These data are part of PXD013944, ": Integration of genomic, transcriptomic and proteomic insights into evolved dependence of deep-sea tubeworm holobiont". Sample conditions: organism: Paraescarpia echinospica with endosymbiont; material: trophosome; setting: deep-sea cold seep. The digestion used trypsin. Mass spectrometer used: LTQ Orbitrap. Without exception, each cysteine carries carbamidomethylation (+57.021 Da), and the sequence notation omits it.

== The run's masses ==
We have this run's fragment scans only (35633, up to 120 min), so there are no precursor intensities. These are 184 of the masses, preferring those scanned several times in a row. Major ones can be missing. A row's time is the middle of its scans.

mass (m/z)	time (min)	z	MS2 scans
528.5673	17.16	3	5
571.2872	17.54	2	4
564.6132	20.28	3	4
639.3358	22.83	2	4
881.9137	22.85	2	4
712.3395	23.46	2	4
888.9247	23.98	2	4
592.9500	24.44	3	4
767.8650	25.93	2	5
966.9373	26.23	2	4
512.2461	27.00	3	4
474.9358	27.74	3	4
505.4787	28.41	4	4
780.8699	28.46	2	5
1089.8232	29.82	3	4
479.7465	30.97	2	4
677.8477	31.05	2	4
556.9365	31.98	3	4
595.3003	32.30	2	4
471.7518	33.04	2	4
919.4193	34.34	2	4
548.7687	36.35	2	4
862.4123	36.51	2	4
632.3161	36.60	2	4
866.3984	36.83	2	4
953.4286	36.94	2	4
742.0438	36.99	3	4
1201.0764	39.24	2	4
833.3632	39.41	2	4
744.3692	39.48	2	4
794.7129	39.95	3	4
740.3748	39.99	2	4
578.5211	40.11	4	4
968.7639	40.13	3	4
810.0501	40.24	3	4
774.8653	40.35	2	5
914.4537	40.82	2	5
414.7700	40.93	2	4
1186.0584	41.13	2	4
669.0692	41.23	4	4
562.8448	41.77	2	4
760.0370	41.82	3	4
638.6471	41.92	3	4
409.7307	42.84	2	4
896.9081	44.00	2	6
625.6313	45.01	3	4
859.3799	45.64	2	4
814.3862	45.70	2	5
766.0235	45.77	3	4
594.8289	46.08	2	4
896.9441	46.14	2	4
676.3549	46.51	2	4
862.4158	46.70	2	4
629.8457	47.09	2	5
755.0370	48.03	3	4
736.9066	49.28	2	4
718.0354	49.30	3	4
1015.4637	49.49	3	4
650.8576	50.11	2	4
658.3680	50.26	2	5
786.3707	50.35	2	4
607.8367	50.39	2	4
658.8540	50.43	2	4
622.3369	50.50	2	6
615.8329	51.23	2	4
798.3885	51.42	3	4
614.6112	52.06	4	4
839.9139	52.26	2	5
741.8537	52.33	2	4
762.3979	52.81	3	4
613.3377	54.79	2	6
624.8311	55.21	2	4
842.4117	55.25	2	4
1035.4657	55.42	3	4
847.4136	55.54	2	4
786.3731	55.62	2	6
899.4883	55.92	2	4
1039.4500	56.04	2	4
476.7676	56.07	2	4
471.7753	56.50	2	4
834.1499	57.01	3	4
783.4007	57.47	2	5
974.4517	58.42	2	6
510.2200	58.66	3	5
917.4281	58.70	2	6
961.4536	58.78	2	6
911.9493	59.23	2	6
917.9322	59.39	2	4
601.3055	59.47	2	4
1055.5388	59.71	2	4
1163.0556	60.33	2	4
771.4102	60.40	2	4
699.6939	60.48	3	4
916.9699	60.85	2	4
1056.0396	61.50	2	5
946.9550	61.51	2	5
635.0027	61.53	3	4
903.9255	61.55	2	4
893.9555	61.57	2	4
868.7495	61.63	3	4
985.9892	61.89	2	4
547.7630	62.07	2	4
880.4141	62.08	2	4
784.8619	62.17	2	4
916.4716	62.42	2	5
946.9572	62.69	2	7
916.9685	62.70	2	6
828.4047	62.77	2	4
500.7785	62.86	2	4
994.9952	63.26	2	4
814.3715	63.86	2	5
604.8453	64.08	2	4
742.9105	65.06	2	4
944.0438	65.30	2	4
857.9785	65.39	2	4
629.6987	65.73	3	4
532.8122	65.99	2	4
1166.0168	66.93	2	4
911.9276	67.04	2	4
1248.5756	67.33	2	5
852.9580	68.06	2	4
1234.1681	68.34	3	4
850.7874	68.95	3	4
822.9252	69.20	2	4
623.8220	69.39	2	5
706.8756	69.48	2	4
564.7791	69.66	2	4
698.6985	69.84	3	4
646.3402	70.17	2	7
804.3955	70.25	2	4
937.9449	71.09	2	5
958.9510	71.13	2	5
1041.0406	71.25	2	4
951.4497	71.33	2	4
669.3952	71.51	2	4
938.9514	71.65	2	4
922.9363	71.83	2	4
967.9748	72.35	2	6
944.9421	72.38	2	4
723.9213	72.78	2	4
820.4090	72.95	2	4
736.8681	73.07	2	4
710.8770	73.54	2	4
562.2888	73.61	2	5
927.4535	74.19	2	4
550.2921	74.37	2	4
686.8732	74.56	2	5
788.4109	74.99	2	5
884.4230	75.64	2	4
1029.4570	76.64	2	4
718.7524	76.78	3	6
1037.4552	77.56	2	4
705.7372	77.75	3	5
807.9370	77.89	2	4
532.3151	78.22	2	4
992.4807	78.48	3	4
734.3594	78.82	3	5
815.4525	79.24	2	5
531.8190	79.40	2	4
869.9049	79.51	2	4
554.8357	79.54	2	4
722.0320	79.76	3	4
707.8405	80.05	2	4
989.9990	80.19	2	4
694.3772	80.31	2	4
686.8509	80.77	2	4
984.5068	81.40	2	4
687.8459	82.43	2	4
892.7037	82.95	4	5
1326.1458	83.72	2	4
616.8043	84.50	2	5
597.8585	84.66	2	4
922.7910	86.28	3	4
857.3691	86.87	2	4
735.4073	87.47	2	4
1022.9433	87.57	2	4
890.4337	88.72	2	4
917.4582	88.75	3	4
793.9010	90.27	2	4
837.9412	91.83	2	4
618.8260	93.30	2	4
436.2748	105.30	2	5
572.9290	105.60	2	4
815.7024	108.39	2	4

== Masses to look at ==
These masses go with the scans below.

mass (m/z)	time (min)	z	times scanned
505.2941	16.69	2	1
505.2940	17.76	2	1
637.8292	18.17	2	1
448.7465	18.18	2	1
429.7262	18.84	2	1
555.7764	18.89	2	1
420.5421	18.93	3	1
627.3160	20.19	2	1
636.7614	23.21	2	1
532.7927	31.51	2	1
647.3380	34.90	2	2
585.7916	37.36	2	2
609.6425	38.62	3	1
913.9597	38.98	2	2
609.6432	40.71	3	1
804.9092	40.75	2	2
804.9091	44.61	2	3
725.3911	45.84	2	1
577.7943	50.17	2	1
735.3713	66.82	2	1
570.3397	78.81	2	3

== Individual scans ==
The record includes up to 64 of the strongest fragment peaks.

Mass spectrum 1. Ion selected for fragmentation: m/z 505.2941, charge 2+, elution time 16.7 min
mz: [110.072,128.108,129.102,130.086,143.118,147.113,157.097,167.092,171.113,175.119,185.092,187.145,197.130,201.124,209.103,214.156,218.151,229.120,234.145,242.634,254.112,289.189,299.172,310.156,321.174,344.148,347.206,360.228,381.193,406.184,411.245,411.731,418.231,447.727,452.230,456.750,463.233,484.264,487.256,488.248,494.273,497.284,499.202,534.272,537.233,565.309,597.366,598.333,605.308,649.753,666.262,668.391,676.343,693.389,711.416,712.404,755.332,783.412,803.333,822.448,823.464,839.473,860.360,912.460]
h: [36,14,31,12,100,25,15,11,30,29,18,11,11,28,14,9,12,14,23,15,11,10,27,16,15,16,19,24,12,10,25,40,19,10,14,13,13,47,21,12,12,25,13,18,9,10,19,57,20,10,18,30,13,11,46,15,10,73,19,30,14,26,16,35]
Proposed peptide: GIQITHAAAK
Conf.: 99%
Peak labels: a2 (143.118), y6 (598.333), y7 (711.416), y8-NH3++ (411.731), H immonium (110.072), y1-H2O (129.102), b2 (171.113), y8-NH3 (822.448), y2-NH3 (201.124), b3 (299.172), y8 (839.473), y1 (147.113), y5 (497.284), y4 (360.228), y7-H2O++ (347.206), y1-NH3 (130.086), y2 (218.151), y3 (289.189)
Further peaks fit a co-eluting peptide: VEDALHATR (2+, m/z 506.27): y1 (175.119), b2 (229.120), b3 (344.148), y4 (484.264), y7 (783.412), y8 (912.460)

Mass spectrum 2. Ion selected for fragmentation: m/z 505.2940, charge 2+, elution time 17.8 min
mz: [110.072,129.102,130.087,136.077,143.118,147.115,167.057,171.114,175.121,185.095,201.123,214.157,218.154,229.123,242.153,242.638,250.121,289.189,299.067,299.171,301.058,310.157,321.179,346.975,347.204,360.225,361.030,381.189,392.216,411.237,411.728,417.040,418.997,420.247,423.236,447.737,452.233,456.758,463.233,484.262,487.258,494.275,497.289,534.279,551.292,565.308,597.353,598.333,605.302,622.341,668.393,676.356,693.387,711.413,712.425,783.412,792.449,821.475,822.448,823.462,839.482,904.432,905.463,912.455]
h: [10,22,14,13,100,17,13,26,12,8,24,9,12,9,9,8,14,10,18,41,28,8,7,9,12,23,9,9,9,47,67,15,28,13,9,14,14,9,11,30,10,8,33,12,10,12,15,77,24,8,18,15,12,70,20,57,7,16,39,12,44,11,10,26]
The same precursor as scan 1. Shared peaks include that scan's y1, y2, y3, y4, y5, y6, y7 and y8.
Proposed peptide: GIQITHAAAK
Conf.: 99%
Peak labels: a2 (143.118), y6 (598.333), y7 (711.413), y8-NH3++ (411.728), y8-H2O++ (411.237), y8 (839.482), b3 (299.171), y8-NH3 (822.448), y5 (497.289), b2 (171.114), y2-NH3 (201.123), y4 (360.225), y1-H2O (129.102), y1 (147.115), y8-H2O (821.475), y1-NH3 (130.087), y8++ (420.247), y2 (218.154), y7-H2O++ (347.204), H immonium (110.072), y3 (289.189), internal IQ-CO (214.157), internal IQ (242.153), internal THAA (381.189), b9-H2O++ (423.236), b8 (792.449)
Further peaks fit a co-eluting peptide: VEDALHATR (2+, m/z 506.27): y1 (175.121), y5 (597.353), y6 (668.393), y7 (783.412), y8 (912.455)

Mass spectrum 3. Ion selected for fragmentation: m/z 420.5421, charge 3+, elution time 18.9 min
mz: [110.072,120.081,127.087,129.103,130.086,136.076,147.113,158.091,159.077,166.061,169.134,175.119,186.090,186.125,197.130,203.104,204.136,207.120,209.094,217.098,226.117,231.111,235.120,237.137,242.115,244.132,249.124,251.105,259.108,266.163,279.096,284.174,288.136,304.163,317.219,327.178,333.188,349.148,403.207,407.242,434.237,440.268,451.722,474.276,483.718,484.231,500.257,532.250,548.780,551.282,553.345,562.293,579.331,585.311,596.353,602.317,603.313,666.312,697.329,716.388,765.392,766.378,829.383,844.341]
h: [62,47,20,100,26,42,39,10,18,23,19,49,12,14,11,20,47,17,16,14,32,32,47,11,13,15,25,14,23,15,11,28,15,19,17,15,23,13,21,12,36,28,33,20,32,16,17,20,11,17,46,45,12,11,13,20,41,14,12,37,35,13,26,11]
Proposed peptide: VPPHYDSM[Oxidation]IGK
Conf.: 99%
Peak labels: y1-H2O (129.103), H immonium (110.072), y2 (204.136), Y immonium (136.076), y1 (147.113), y8-CH4SO++ (451.722), y8++ (483.718), y1-NH3 (130.086), y7 (829.383), y9++ (532.250), y6-CH4SO (602.317), a2 (169.134), b4-H2O++ (207.120), y5 (551.282), y3 (317.219), y2-H2O (186.125), y6 (666.312), b2 (197.130)

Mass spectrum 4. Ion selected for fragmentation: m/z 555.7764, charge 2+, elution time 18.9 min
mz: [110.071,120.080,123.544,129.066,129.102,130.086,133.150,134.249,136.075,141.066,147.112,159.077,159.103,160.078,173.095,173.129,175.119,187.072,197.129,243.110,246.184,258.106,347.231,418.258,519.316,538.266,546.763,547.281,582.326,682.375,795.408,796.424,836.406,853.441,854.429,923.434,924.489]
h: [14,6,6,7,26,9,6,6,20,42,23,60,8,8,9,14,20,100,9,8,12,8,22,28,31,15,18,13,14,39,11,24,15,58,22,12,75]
Proposed peptide: GEAGNYTATVK
Conf.: 99%
Peak labels: b2 (187.072), y9 (924.489), a2 (159.077), y8 (853.441), y6 (682.375), y5 (519.316), y4 (418.258), y1-H2O (129.102), y7 (796.424), y1 (147.112), y3 (347.231), Y immonium (136.075), prec-H2O++ (546.763), y8-NH3 (836.406), y2 (246.184), y1-NH3 (130.086), a2 isotope (160.078), internal AGN (243.110), b3 (258.106), internal AG (129.066)

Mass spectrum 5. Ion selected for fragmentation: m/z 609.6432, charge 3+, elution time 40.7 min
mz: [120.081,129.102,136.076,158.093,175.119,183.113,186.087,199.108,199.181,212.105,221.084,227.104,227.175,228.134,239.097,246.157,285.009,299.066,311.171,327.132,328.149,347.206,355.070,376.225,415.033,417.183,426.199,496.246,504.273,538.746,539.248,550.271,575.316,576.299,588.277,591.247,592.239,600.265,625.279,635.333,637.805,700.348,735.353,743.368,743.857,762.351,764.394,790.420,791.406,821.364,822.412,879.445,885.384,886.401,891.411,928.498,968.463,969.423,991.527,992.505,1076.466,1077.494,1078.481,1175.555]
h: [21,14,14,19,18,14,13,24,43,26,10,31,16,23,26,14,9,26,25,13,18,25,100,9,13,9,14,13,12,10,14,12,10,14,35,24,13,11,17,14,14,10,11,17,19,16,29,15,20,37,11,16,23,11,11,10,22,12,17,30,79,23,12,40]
Proposed peptide: ILDPNVVGQEHYDTAR
Conf.: 99%
Peak labels: y9 (1076.466), a2 (199.181), y10 (1175.555), y10++ (588.277), y3 (347.206), internal PNV (311.171), y1-NH3 (158.093), y1 (175.119), y13++ (743.368), y6 (762.351), b2 (227.175), b6-NH3 (635.333), Y immonium (136.076), y11++ (637.805), internal DPNV (426.199), y9++ isotope (539.248), y2 (246.157), internal DPN (327.132), y7 (891.411), y9++ (538.746)

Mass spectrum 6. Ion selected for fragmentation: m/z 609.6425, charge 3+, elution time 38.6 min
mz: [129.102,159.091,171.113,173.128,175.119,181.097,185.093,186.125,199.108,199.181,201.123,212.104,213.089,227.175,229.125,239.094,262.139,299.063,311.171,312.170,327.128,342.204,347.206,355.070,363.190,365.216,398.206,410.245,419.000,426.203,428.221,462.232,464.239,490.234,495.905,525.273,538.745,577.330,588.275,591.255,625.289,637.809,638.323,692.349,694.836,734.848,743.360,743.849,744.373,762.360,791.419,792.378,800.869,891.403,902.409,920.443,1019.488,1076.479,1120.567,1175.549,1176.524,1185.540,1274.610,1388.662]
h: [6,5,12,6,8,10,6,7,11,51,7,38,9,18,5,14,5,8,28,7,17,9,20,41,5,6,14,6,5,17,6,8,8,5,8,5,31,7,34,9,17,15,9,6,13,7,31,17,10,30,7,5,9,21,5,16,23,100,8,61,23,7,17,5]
The same precursor as scan 5, but 2 min earlier. Shared peaks include scan 5's y6, y7, y9, y9++, y10, y10++, y11++ and y13++.
Proposed peptide: ILDPNVVGQEHYDTAR
Conf.: 99%
Peak labels: y9 (1076.479), y10 (1175.549), a2 (199.181), internal PN (212.104), y10++ (588.275), y13++ (743.360), y9++ (538.745), y6 (762.360), internal PNV (311.171), y7 (891.403), y3 (347.206), b2 (227.175), internal DPN (327.128), internal DPNV (426.203), y11 (1274.610), y5 (625.289), y11++ (637.809), y12++ (694.836), b3 (342.204), internal DP (213.089), y14++ (800.869), y4 (462.232), y1 (175.119), b8-NH3 (791.419), y13-NH3++ (734.848), internal DP-CO (185.093), y2-NH3 (229.125), y12 (1388.662)

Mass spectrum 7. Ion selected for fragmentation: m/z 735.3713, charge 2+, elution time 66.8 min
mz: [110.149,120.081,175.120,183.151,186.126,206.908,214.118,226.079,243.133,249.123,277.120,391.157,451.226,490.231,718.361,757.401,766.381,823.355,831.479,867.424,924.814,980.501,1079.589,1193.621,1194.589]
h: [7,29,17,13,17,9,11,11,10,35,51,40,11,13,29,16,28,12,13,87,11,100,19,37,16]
Proposed peptide: FENVITSVEFER
Conf.: 99%
Peak labels: y8 (980.501), y7 (867.424), b2 (277.120), b3 (391.157), y10 (1193.621), a2 (249.123), F immonium (120.081), y6 (766.381), y9 (1079.589), y1 (175.120), internal NV-CO (186.126), b4 (490.231), internal NV (214.118), y3 (451.226)

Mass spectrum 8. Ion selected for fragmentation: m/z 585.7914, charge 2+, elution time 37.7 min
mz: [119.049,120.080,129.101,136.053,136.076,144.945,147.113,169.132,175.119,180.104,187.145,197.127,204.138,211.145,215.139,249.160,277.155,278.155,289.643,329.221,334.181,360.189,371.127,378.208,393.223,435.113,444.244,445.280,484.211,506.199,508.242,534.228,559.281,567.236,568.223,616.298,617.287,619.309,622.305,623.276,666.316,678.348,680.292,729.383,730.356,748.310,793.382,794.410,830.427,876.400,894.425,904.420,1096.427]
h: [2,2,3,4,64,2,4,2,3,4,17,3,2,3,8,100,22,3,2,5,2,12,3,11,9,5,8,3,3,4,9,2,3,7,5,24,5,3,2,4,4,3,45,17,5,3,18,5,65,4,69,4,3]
Proposed peptide: YITLGDDM[Oxidation]VK
Conf.: 99%
Peak labels: a2 (249.160), y8 (894.425), y8-CH4SO (830.427), Y immonium (136.076), y6 (680.292), y6-CH4SO (616.298), b2 (277.155), y7 (793.382), internal IT-CO (187.145), y7-CH4SO (729.383), b3-H2O (360.189), b3 (378.208), y4 (508.242), y3 (393.223), internal IT (215.139), y4-CH4SO (444.244), y3-CH4SO (329.221), y8-H2O (876.400), y5 (623.276), y1 (147.113), internal IT-H2O (197.127), y1-H2O (129.101)

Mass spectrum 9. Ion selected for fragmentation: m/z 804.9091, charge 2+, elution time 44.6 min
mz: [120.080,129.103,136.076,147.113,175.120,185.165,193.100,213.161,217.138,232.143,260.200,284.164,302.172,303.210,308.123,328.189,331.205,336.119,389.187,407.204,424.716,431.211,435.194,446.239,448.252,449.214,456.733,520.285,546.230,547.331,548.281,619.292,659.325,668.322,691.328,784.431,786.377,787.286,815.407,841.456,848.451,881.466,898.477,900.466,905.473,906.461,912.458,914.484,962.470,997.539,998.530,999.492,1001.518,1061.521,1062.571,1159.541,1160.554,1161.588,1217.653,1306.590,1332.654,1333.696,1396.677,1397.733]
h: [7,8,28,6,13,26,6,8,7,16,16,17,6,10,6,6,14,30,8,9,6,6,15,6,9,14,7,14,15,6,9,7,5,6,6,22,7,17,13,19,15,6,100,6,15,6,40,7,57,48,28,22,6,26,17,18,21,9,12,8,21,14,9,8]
Proposed peptide: LVDGYVGGPGM[Oxidation]VTTAR
Conf.: 80%
Peak labels: y10-CH4SO (898.477), y10 (962.470), internal DGY (336.119), Y immonium (136.076), a2 (185.165), y11 (1061.521), y8-CH4SO (784.431), y14-CH4SO (1332.654), y9-CH4SO (841.456), internal VTT-H2O (284.164), y9 (905.473), y8 (848.451), y1 (175.120), y4 (448.252), b5 (548.281), y14 (1396.677), b12 (1161.588), b2 (213.161), y8++ (424.716), y5 (547.331), internal VTT (302.172), b3 (328.189)

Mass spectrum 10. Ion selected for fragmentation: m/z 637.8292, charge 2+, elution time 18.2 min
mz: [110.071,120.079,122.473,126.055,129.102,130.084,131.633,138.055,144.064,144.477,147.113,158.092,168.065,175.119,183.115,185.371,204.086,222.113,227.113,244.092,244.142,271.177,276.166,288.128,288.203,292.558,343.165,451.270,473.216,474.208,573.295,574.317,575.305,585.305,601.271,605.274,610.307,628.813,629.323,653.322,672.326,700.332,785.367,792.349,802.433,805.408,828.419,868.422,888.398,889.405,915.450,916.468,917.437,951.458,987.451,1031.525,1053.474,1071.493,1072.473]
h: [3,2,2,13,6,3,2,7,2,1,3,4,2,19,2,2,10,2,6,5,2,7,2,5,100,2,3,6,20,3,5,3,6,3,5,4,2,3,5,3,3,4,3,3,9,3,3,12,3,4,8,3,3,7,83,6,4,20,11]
Proposed peptide: SRNDQVATDIR
Conf.: 99%
Peak labels: y2 (288.203), b9 (987.451), b4 (473.216), y1 (175.119), y7 (802.433), y2-NH3 (271.177), b2-NH3 (227.113), y5 (575.305), y9 (1031.525), b5 (601.271), internal DQ (244.092), prec-NH3++ (629.323), b6 (700.332), y1-NH3 (158.092), prec-H2O++ (628.813), y10-H2O++ (585.305), b2 (244.142)

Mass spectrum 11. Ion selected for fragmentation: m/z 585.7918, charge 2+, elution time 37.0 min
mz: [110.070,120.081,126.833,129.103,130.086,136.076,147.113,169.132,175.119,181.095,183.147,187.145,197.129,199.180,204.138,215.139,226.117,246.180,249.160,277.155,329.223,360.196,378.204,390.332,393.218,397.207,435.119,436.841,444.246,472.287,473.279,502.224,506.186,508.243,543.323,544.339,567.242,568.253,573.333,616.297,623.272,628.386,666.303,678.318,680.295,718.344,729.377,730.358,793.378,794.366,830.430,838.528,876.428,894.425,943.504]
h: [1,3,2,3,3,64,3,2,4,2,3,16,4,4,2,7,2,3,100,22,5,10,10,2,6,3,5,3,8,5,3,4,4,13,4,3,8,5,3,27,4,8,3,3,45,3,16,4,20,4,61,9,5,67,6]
Same precursor as scan 8. Recurring here: scan 8's b3, y1, y3, y4, y5, y6, y7 and y8.
Proposed peptide: YITLGDDM[Oxidation]VK
Conf.: 99%
Peak labels: a2 (249.160), y8 (894.425), Y immonium (136.076), y8-CH4SO (830.430), y6 (680.295), y6-CH4SO (616.297), b2 (277.155), y7 (793.378), internal IT-CO (187.145), y7-CH4SO (729.377), y4 (508.243), b3-H2O (360.196), b3 (378.204), y4-CH4SO (444.246), internal IT (215.139), y3 (393.218), internal GDDM[Oxidation] (435.119), y5 (623.272), internal IT-H2O (197.129), y1 (147.113), y2 (246.180), b4-H2O (473.279), y1-NH3 (130.086), y1-H2O (129.103)

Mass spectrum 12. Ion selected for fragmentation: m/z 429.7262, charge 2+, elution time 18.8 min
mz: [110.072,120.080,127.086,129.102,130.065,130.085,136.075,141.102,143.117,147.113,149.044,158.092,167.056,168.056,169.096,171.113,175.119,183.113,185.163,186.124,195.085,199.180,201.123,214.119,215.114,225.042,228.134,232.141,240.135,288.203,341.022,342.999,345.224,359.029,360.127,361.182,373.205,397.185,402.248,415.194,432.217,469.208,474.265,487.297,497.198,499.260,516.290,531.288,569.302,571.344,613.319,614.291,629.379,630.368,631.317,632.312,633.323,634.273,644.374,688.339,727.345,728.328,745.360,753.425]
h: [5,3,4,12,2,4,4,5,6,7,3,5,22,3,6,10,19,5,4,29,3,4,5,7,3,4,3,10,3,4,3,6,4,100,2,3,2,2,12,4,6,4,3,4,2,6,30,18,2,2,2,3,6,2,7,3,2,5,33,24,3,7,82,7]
Proposed peptide: LGGDNGIGR
Conf.: 99%
Peak labels: y8 (745.360), y5 (516.290), y7 (688.339), y1 (175.119), y4 (402.248), y2 (232.141), b2 (171.113), y6 (631.317), y8-NH3 (728.328), y5-NH3 (499.260), a2 (143.117), y1-NH3 (158.092), y3 (345.224), b3 (228.134), y8-H2O (727.345), y2-NH3 (215.114), y6-NH3 (614.291), b6-NH3 (497.198)

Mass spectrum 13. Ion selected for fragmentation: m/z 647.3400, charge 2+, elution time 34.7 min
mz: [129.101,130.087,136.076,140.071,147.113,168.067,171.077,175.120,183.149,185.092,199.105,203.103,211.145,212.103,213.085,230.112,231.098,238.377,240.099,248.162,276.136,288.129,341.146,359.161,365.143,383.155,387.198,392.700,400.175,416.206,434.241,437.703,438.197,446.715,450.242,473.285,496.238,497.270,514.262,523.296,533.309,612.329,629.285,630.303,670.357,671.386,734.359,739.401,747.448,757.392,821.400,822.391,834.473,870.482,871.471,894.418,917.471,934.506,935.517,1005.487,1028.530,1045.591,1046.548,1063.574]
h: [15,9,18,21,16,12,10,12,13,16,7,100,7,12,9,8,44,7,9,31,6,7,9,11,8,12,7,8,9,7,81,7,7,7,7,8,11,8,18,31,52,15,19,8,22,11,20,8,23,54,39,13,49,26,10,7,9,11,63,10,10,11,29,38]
Proposed peptide: TEQTSTIVWTK
Conf.: 99%
Peak labels: a2 (203.103), y3 (434.241), y8 (935.517), y4 (533.309), y7 (834.473), b2 (231.098), y9 (1063.574), y2 (248.162), y9-H2O++ (523.296), y9-NH3 (1046.548), y6 (747.448), y1 (147.113), y1-H2O (129.101), internal QT-H2O (212.103), b3 (359.161), b2-H2O (213.085), b3-H2O (341.146), y1-NH3 (130.087), internal QT (230.112)

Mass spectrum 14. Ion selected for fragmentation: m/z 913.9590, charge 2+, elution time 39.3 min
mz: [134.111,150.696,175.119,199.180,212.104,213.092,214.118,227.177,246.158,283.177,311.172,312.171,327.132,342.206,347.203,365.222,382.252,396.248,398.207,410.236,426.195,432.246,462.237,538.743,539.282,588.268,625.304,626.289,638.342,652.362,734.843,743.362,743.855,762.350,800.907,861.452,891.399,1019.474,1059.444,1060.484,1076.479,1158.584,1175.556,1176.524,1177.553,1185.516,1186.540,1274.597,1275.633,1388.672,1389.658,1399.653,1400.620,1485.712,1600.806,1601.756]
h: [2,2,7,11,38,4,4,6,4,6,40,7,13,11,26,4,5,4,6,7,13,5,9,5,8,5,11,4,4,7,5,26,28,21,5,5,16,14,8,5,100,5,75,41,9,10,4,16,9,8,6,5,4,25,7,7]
Same neutral mass as scan 6, in a different charge state. Shared peaks include that scan's y7, y9, y9++, y10, y10++, y11, y12 and y13++.
Proposed peptide: ILDPNVVGQEHYDTAR
Conf.: 99%
Peak labels: y9 (1076.479), y10 (1175.556), internal PNV (311.172), internal PN (212.104), y13++ (743.362), y3 (347.203), y13 (1485.712), y6 (762.350), y11 (1274.597), y7 (891.399), y8 (1019.474), internal DPN (327.132), b3 (342.206), a2 (199.180), y5 (625.304), y4 (462.237), y9-NH3 (1059.444), y12 (1388.672), b6 (652.362), y1 (175.119), b2 (227.177), y9++ (538.743), y10++ (588.268), y13-NH3++ (734.843), internal NV (214.118), y2 (246.158)

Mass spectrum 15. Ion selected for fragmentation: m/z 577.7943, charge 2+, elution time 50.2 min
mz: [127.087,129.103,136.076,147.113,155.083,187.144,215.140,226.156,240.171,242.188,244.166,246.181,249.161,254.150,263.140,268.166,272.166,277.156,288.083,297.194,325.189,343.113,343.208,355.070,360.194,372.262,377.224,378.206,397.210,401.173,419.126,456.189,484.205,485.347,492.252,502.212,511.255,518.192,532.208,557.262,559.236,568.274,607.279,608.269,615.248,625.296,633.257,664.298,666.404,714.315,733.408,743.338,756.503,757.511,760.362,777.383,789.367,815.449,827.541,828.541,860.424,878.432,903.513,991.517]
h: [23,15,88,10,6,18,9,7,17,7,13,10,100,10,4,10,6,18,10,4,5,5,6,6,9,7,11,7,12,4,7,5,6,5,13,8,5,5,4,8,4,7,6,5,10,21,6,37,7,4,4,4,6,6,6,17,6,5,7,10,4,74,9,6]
Relative to scan 8, the neutral mass is about 15.99 Da lighter. Shared peaks include that scan's b2, b3 and y1. Shifted by that mass: that scan's y3 to 377.224, y4 to 492.252, y5 to 607.279, y6 to 664.298, y7 to 777.383.
Proposed peptide: YITLGDDMVK
Conf.: 99%
Peak labels: a2 (249.161), Y immonium (136.076), y8 (878.432), y6 (664.298), internal IT-CO (187.144), b2 (277.156), y7 (777.383), y1-H2O (129.103), y4 (492.252), y3 (377.224), internal GDD (288.083), y1 (147.113), y2 (246.181), b3-H2O (360.194), internal IT (215.140), internal GDDM (419.126), b3 (378.206), y5 (607.279), b7-H2O (760.362), y9 (991.517), y8-H2O (860.424)

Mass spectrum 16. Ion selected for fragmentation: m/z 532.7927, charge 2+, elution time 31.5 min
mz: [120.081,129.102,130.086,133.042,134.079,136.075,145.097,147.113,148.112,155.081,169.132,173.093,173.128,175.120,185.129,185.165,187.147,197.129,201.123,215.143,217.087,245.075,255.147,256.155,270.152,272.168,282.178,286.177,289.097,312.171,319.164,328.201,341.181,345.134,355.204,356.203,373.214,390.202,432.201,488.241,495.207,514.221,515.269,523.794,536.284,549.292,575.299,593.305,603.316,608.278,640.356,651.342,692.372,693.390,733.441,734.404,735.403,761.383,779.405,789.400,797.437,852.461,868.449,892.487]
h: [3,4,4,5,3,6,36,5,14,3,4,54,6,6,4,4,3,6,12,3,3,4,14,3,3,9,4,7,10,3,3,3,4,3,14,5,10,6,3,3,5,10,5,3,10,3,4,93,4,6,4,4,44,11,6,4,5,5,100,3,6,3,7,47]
Proposed peptide: TALSVGYTPR
Conf.: 99%
Peak labels: y7 (779.405), y5 (593.305), b2 (173.093), y8 (892.487), b7 (692.372), a2 (145.097), y2-NH3 (255.147), internal LS (201.123), b4 (373.214), y4 (536.284), y2 (272.168), b3 (286.177), Y immonium (136.075), y1 (175.120), y7++ (390.202), internal LS-CO (173.128), y5-H2O (575.299), internal AL (185.129), b2-H2O (155.081)

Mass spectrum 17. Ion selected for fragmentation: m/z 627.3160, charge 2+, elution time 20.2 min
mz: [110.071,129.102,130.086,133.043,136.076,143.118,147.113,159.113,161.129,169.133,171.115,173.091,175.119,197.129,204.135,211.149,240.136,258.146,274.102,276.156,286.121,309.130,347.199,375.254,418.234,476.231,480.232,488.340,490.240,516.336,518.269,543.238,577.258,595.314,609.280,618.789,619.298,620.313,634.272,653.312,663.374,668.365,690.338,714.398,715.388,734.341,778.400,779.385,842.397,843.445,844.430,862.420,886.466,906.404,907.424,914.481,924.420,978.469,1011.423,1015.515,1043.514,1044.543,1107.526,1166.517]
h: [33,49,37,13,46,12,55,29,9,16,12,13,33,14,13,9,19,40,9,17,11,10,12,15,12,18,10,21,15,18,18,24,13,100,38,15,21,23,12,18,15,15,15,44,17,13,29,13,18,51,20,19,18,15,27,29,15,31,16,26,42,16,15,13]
Proposed peptide: RVFIM[Oxidation]DEAEK
Conf.: 99%
Peak labels: prec-CH4SO++ (595.314), y1 (147.113), b7-CH4SO (843.445), y1-H2O (129.102), b6-CH4SO (714.398), y2-H2O (258.146), y1-NH3 (130.086), b8 (978.469), b8-CH4SO (914.481), b6 (778.400), b7 (907.424), a4 (488.340), y4 (476.231), b4 (516.336), y2 (276.156), b5 (663.374), prec-NH3++ (618.789), a3 (375.254), b9 (1107.526), y3 (347.199)

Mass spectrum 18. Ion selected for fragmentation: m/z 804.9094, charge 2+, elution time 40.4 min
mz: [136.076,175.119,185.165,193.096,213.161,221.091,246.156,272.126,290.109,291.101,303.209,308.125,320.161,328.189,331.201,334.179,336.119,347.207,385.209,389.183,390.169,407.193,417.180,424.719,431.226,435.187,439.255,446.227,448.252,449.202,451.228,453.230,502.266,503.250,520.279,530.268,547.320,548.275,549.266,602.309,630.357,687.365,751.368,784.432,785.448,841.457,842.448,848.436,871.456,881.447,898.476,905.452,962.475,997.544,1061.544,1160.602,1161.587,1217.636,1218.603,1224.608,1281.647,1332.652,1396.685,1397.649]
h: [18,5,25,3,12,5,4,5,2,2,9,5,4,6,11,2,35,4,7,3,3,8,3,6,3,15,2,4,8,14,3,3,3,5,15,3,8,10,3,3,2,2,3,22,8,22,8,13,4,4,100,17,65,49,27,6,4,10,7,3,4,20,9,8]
Proposed peptide: LVDGYVGGPGM[Oxidation]VTTAR
Conf.: 98%
Peak labels: y10-CH4SO (898.476), y10 (962.475), y11-CH4SO (997.544), internal DGY (336.119), y11 (1061.544), a2 (185.165), y9-CH4SO (841.457), y8-CH4SO (784.432), y14-CH4SO (1332.652), Y immonium (136.076), y9 (905.452), a5 (520.279), internal VDGY (435.187), y8 (848.436), b2 (213.161), b5 (548.275), y13-CH4SO (1217.636), y4 (448.252), y5 (547.320), b4 (385.209), b3 (328.189), y12-CH4SO (1160.602), y8++ (424.719), y1 (175.119), internal VDG (272.126), y3 (347.207), y13 (1281.647), y2 (246.156), internal GYV (320.161), y12 (1224.608), y9++ (453.230), y7 (751.368), b5-H2O (530.268), y4-NH3 (431.226), y6-CH4SO (630.357)

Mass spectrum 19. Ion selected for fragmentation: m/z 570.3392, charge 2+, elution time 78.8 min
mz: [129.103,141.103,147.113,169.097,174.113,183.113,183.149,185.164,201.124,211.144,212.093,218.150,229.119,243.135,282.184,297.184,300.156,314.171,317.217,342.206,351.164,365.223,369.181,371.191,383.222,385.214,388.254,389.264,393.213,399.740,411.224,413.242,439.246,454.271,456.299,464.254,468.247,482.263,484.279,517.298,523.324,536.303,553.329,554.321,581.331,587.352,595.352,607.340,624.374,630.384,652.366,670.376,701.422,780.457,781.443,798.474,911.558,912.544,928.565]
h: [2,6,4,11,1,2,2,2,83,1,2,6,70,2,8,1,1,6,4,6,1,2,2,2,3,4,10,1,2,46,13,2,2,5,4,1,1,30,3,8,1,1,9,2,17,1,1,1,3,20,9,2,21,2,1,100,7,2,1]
Proposed peptide: DLLPALEAVAK
Conf.: 99%
Peak labels: y8 (798.474), a2 (201.124), b2 (229.119), y8++ (399.740), internal PALEA (482.263), y7 (701.422), y6 (630.384), internal PALEAV (581.331), internal PALE (411.224), internal PA (169.097), y4 (388.254), internal LPA (282.184), y5 (517.298), y9 (911.558), internal ALE (314.171), internal PA-CO (141.103), y2 (218.150), b3 (342.206), y3 (317.217), y1 (147.113), y1-H2O (129.103), internal LE (243.135), y8-H2O (780.457), internal LEAV (413.242), internal EAVA (371.191), internal LP-CO (183.149), internal LP (211.144), internal EAV (300.156), y8-NH3 (781.443)

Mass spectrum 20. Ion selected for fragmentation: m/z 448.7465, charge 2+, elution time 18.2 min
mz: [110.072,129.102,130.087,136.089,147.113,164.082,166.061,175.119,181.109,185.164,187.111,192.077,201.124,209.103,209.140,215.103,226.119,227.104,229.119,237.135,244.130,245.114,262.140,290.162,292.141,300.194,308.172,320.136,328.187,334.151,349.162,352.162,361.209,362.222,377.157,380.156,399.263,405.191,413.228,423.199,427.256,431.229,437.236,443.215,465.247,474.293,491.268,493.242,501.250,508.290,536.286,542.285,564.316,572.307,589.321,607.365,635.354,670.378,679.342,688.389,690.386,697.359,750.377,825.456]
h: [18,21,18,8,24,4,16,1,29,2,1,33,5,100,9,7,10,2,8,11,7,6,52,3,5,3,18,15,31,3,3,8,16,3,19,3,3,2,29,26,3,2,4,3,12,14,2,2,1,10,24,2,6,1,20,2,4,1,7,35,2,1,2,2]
Proposed peptide: AHVDLVDK
Conf.: 99%
Peak labels: b2 (209.103), y2 (262.140), y6 (688.389), internal VDL (328.187), a2 (181.109), y7++ (413.228), b4 (423.199), y1 (147.113), b5 (536.286), y1-H2O (129.102), y5 (589.321), H immonium (110.072), y1-NH3 (130.087), b3 (308.172), y3 (361.209), y4 (474.293), internal HVDL (465.247), internal HV (237.135), a5 (508.290), internal HV-CO (209.140), internal HVD (352.162), internal DL (229.119), y2-H2O (244.130), internal VD (215.103), y2-NH3 (245.114), internal DL-CO (201.124), b6 (635.354), internal VDLV (427.256), internal DLVD (443.215), b3-H2O (290.162), y7 (825.456), b7 (750.377), b4-H2O (405.191), y6-H2O (670.378)

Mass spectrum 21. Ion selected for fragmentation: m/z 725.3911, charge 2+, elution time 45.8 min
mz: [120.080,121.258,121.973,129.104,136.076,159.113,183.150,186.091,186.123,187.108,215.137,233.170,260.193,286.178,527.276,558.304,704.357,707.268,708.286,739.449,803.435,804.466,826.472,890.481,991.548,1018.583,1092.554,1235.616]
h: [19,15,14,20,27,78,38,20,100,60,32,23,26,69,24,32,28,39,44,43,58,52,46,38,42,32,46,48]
Proposed peptide: SVVATTSPAM[Oxidation]DILK via the M+1 peak
Conf.: 90%
Peak labels: a2 (159.113), b3 (286.178), b2 (187.108), y7 (803.435), y10 (1092.554), y8-CH4SO (826.472), y8 (890.481), y2 (260.193), y1-H2O (129.104)

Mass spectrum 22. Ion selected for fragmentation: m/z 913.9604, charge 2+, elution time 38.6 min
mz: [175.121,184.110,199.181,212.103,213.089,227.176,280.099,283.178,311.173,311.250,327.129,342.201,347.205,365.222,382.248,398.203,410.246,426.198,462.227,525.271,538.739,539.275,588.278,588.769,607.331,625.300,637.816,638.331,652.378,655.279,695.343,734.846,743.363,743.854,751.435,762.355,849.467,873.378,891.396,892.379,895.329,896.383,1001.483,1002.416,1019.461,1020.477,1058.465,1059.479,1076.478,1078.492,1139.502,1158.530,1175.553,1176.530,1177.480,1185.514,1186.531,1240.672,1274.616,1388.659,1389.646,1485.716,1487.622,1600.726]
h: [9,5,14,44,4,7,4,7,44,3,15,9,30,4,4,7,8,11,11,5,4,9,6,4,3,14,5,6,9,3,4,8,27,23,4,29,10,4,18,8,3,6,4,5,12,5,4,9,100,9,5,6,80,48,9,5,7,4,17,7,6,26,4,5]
Same neutral mass as scan 6, in a different charge state and at about the same time. Shared peaks include that scan's y9, y9++, y10, y10++, y11, y11++, y12 and y13++.
Proposed peptide: ILDPNVVGQEHYDTAR
Conf.: 99%
Peak labels: y9 (1076.478), y10 (1175.553), internal PN (212.103), internal PNV (311.173), y3 (347.205), y6 (762.355), y13++ (743.363), y13 (1485.716), y7 (891.396), y11 (1274.616), internal DPN (327.129), a2 (199.181), y5 (625.300), y8 (1019.461), internal DPNV (426.198), y4 (462.227), b3 (342.201), b6 (652.378), y1 (175.121), y13-NH3++ (734.846), b2 (227.176), y12 (1388.659), y10-NH3 (1158.530), y10++ (588.278), y8-NH3 (1002.416), y11++ (637.816), internal PN-CO (184.110), y14 (1600.726), y9-H2O (1058.465), internal DP (213.089), y7-H2O (873.378), y9++ (538.739), b7 (751.435)

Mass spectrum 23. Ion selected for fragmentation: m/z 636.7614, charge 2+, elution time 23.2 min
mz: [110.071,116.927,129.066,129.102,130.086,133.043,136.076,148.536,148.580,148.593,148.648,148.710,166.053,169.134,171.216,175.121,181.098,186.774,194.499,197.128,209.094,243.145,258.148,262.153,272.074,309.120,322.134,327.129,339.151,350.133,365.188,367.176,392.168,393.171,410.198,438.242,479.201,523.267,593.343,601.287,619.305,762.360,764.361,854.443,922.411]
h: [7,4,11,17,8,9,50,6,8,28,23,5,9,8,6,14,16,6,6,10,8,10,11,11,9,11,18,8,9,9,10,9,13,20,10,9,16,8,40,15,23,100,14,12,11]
Proposed peptide: ADYCPSVSGCR via the M+1 peak
Conf.: 98%
Peak labels: y7 (762.360), Y immonium (136.076), a3 (322.134), y4 (479.201), y1 (175.121), y3 (392.168), b3 (350.133), C(cam) immonium (133.043)

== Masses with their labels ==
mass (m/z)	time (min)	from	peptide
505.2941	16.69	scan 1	GIQITHAAAK
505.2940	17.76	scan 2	GIQITHAAAK
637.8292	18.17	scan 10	SRNDQVATDIR
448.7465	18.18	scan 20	AHVDLVDK
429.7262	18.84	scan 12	LGGDNGIGR
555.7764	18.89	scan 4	GEAGNYTATVK
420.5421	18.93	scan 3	VPPHYDSM[Oxidation]IGK
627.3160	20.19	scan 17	RVFIM[Oxidation]DEAEK
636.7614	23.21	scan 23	ADYCPSVSGCR via the M+1 peak
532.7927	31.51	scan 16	TALSVGYTPR
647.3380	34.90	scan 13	TEQTSTIVWTK
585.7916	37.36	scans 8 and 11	YITLGDDM[Oxidation]VK
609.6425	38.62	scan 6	ILDPNVVGQEHYDTAR
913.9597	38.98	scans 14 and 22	ILDPNVVGQEHYDTAR
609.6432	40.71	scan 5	ILDPNVVGQEHYDTAR
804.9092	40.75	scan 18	LVDGYVGGPGM[Oxidation]VTTAR
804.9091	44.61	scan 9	LVDGYVGGPGM[Oxidation]VTTAR (uncertain)
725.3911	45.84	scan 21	SVVATTSPAM[Oxidation]DILK via the M+1 peak
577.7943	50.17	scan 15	YITLGDDMVK
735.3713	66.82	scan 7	FENVITSVEFER
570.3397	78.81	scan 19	DLLPALEAVAK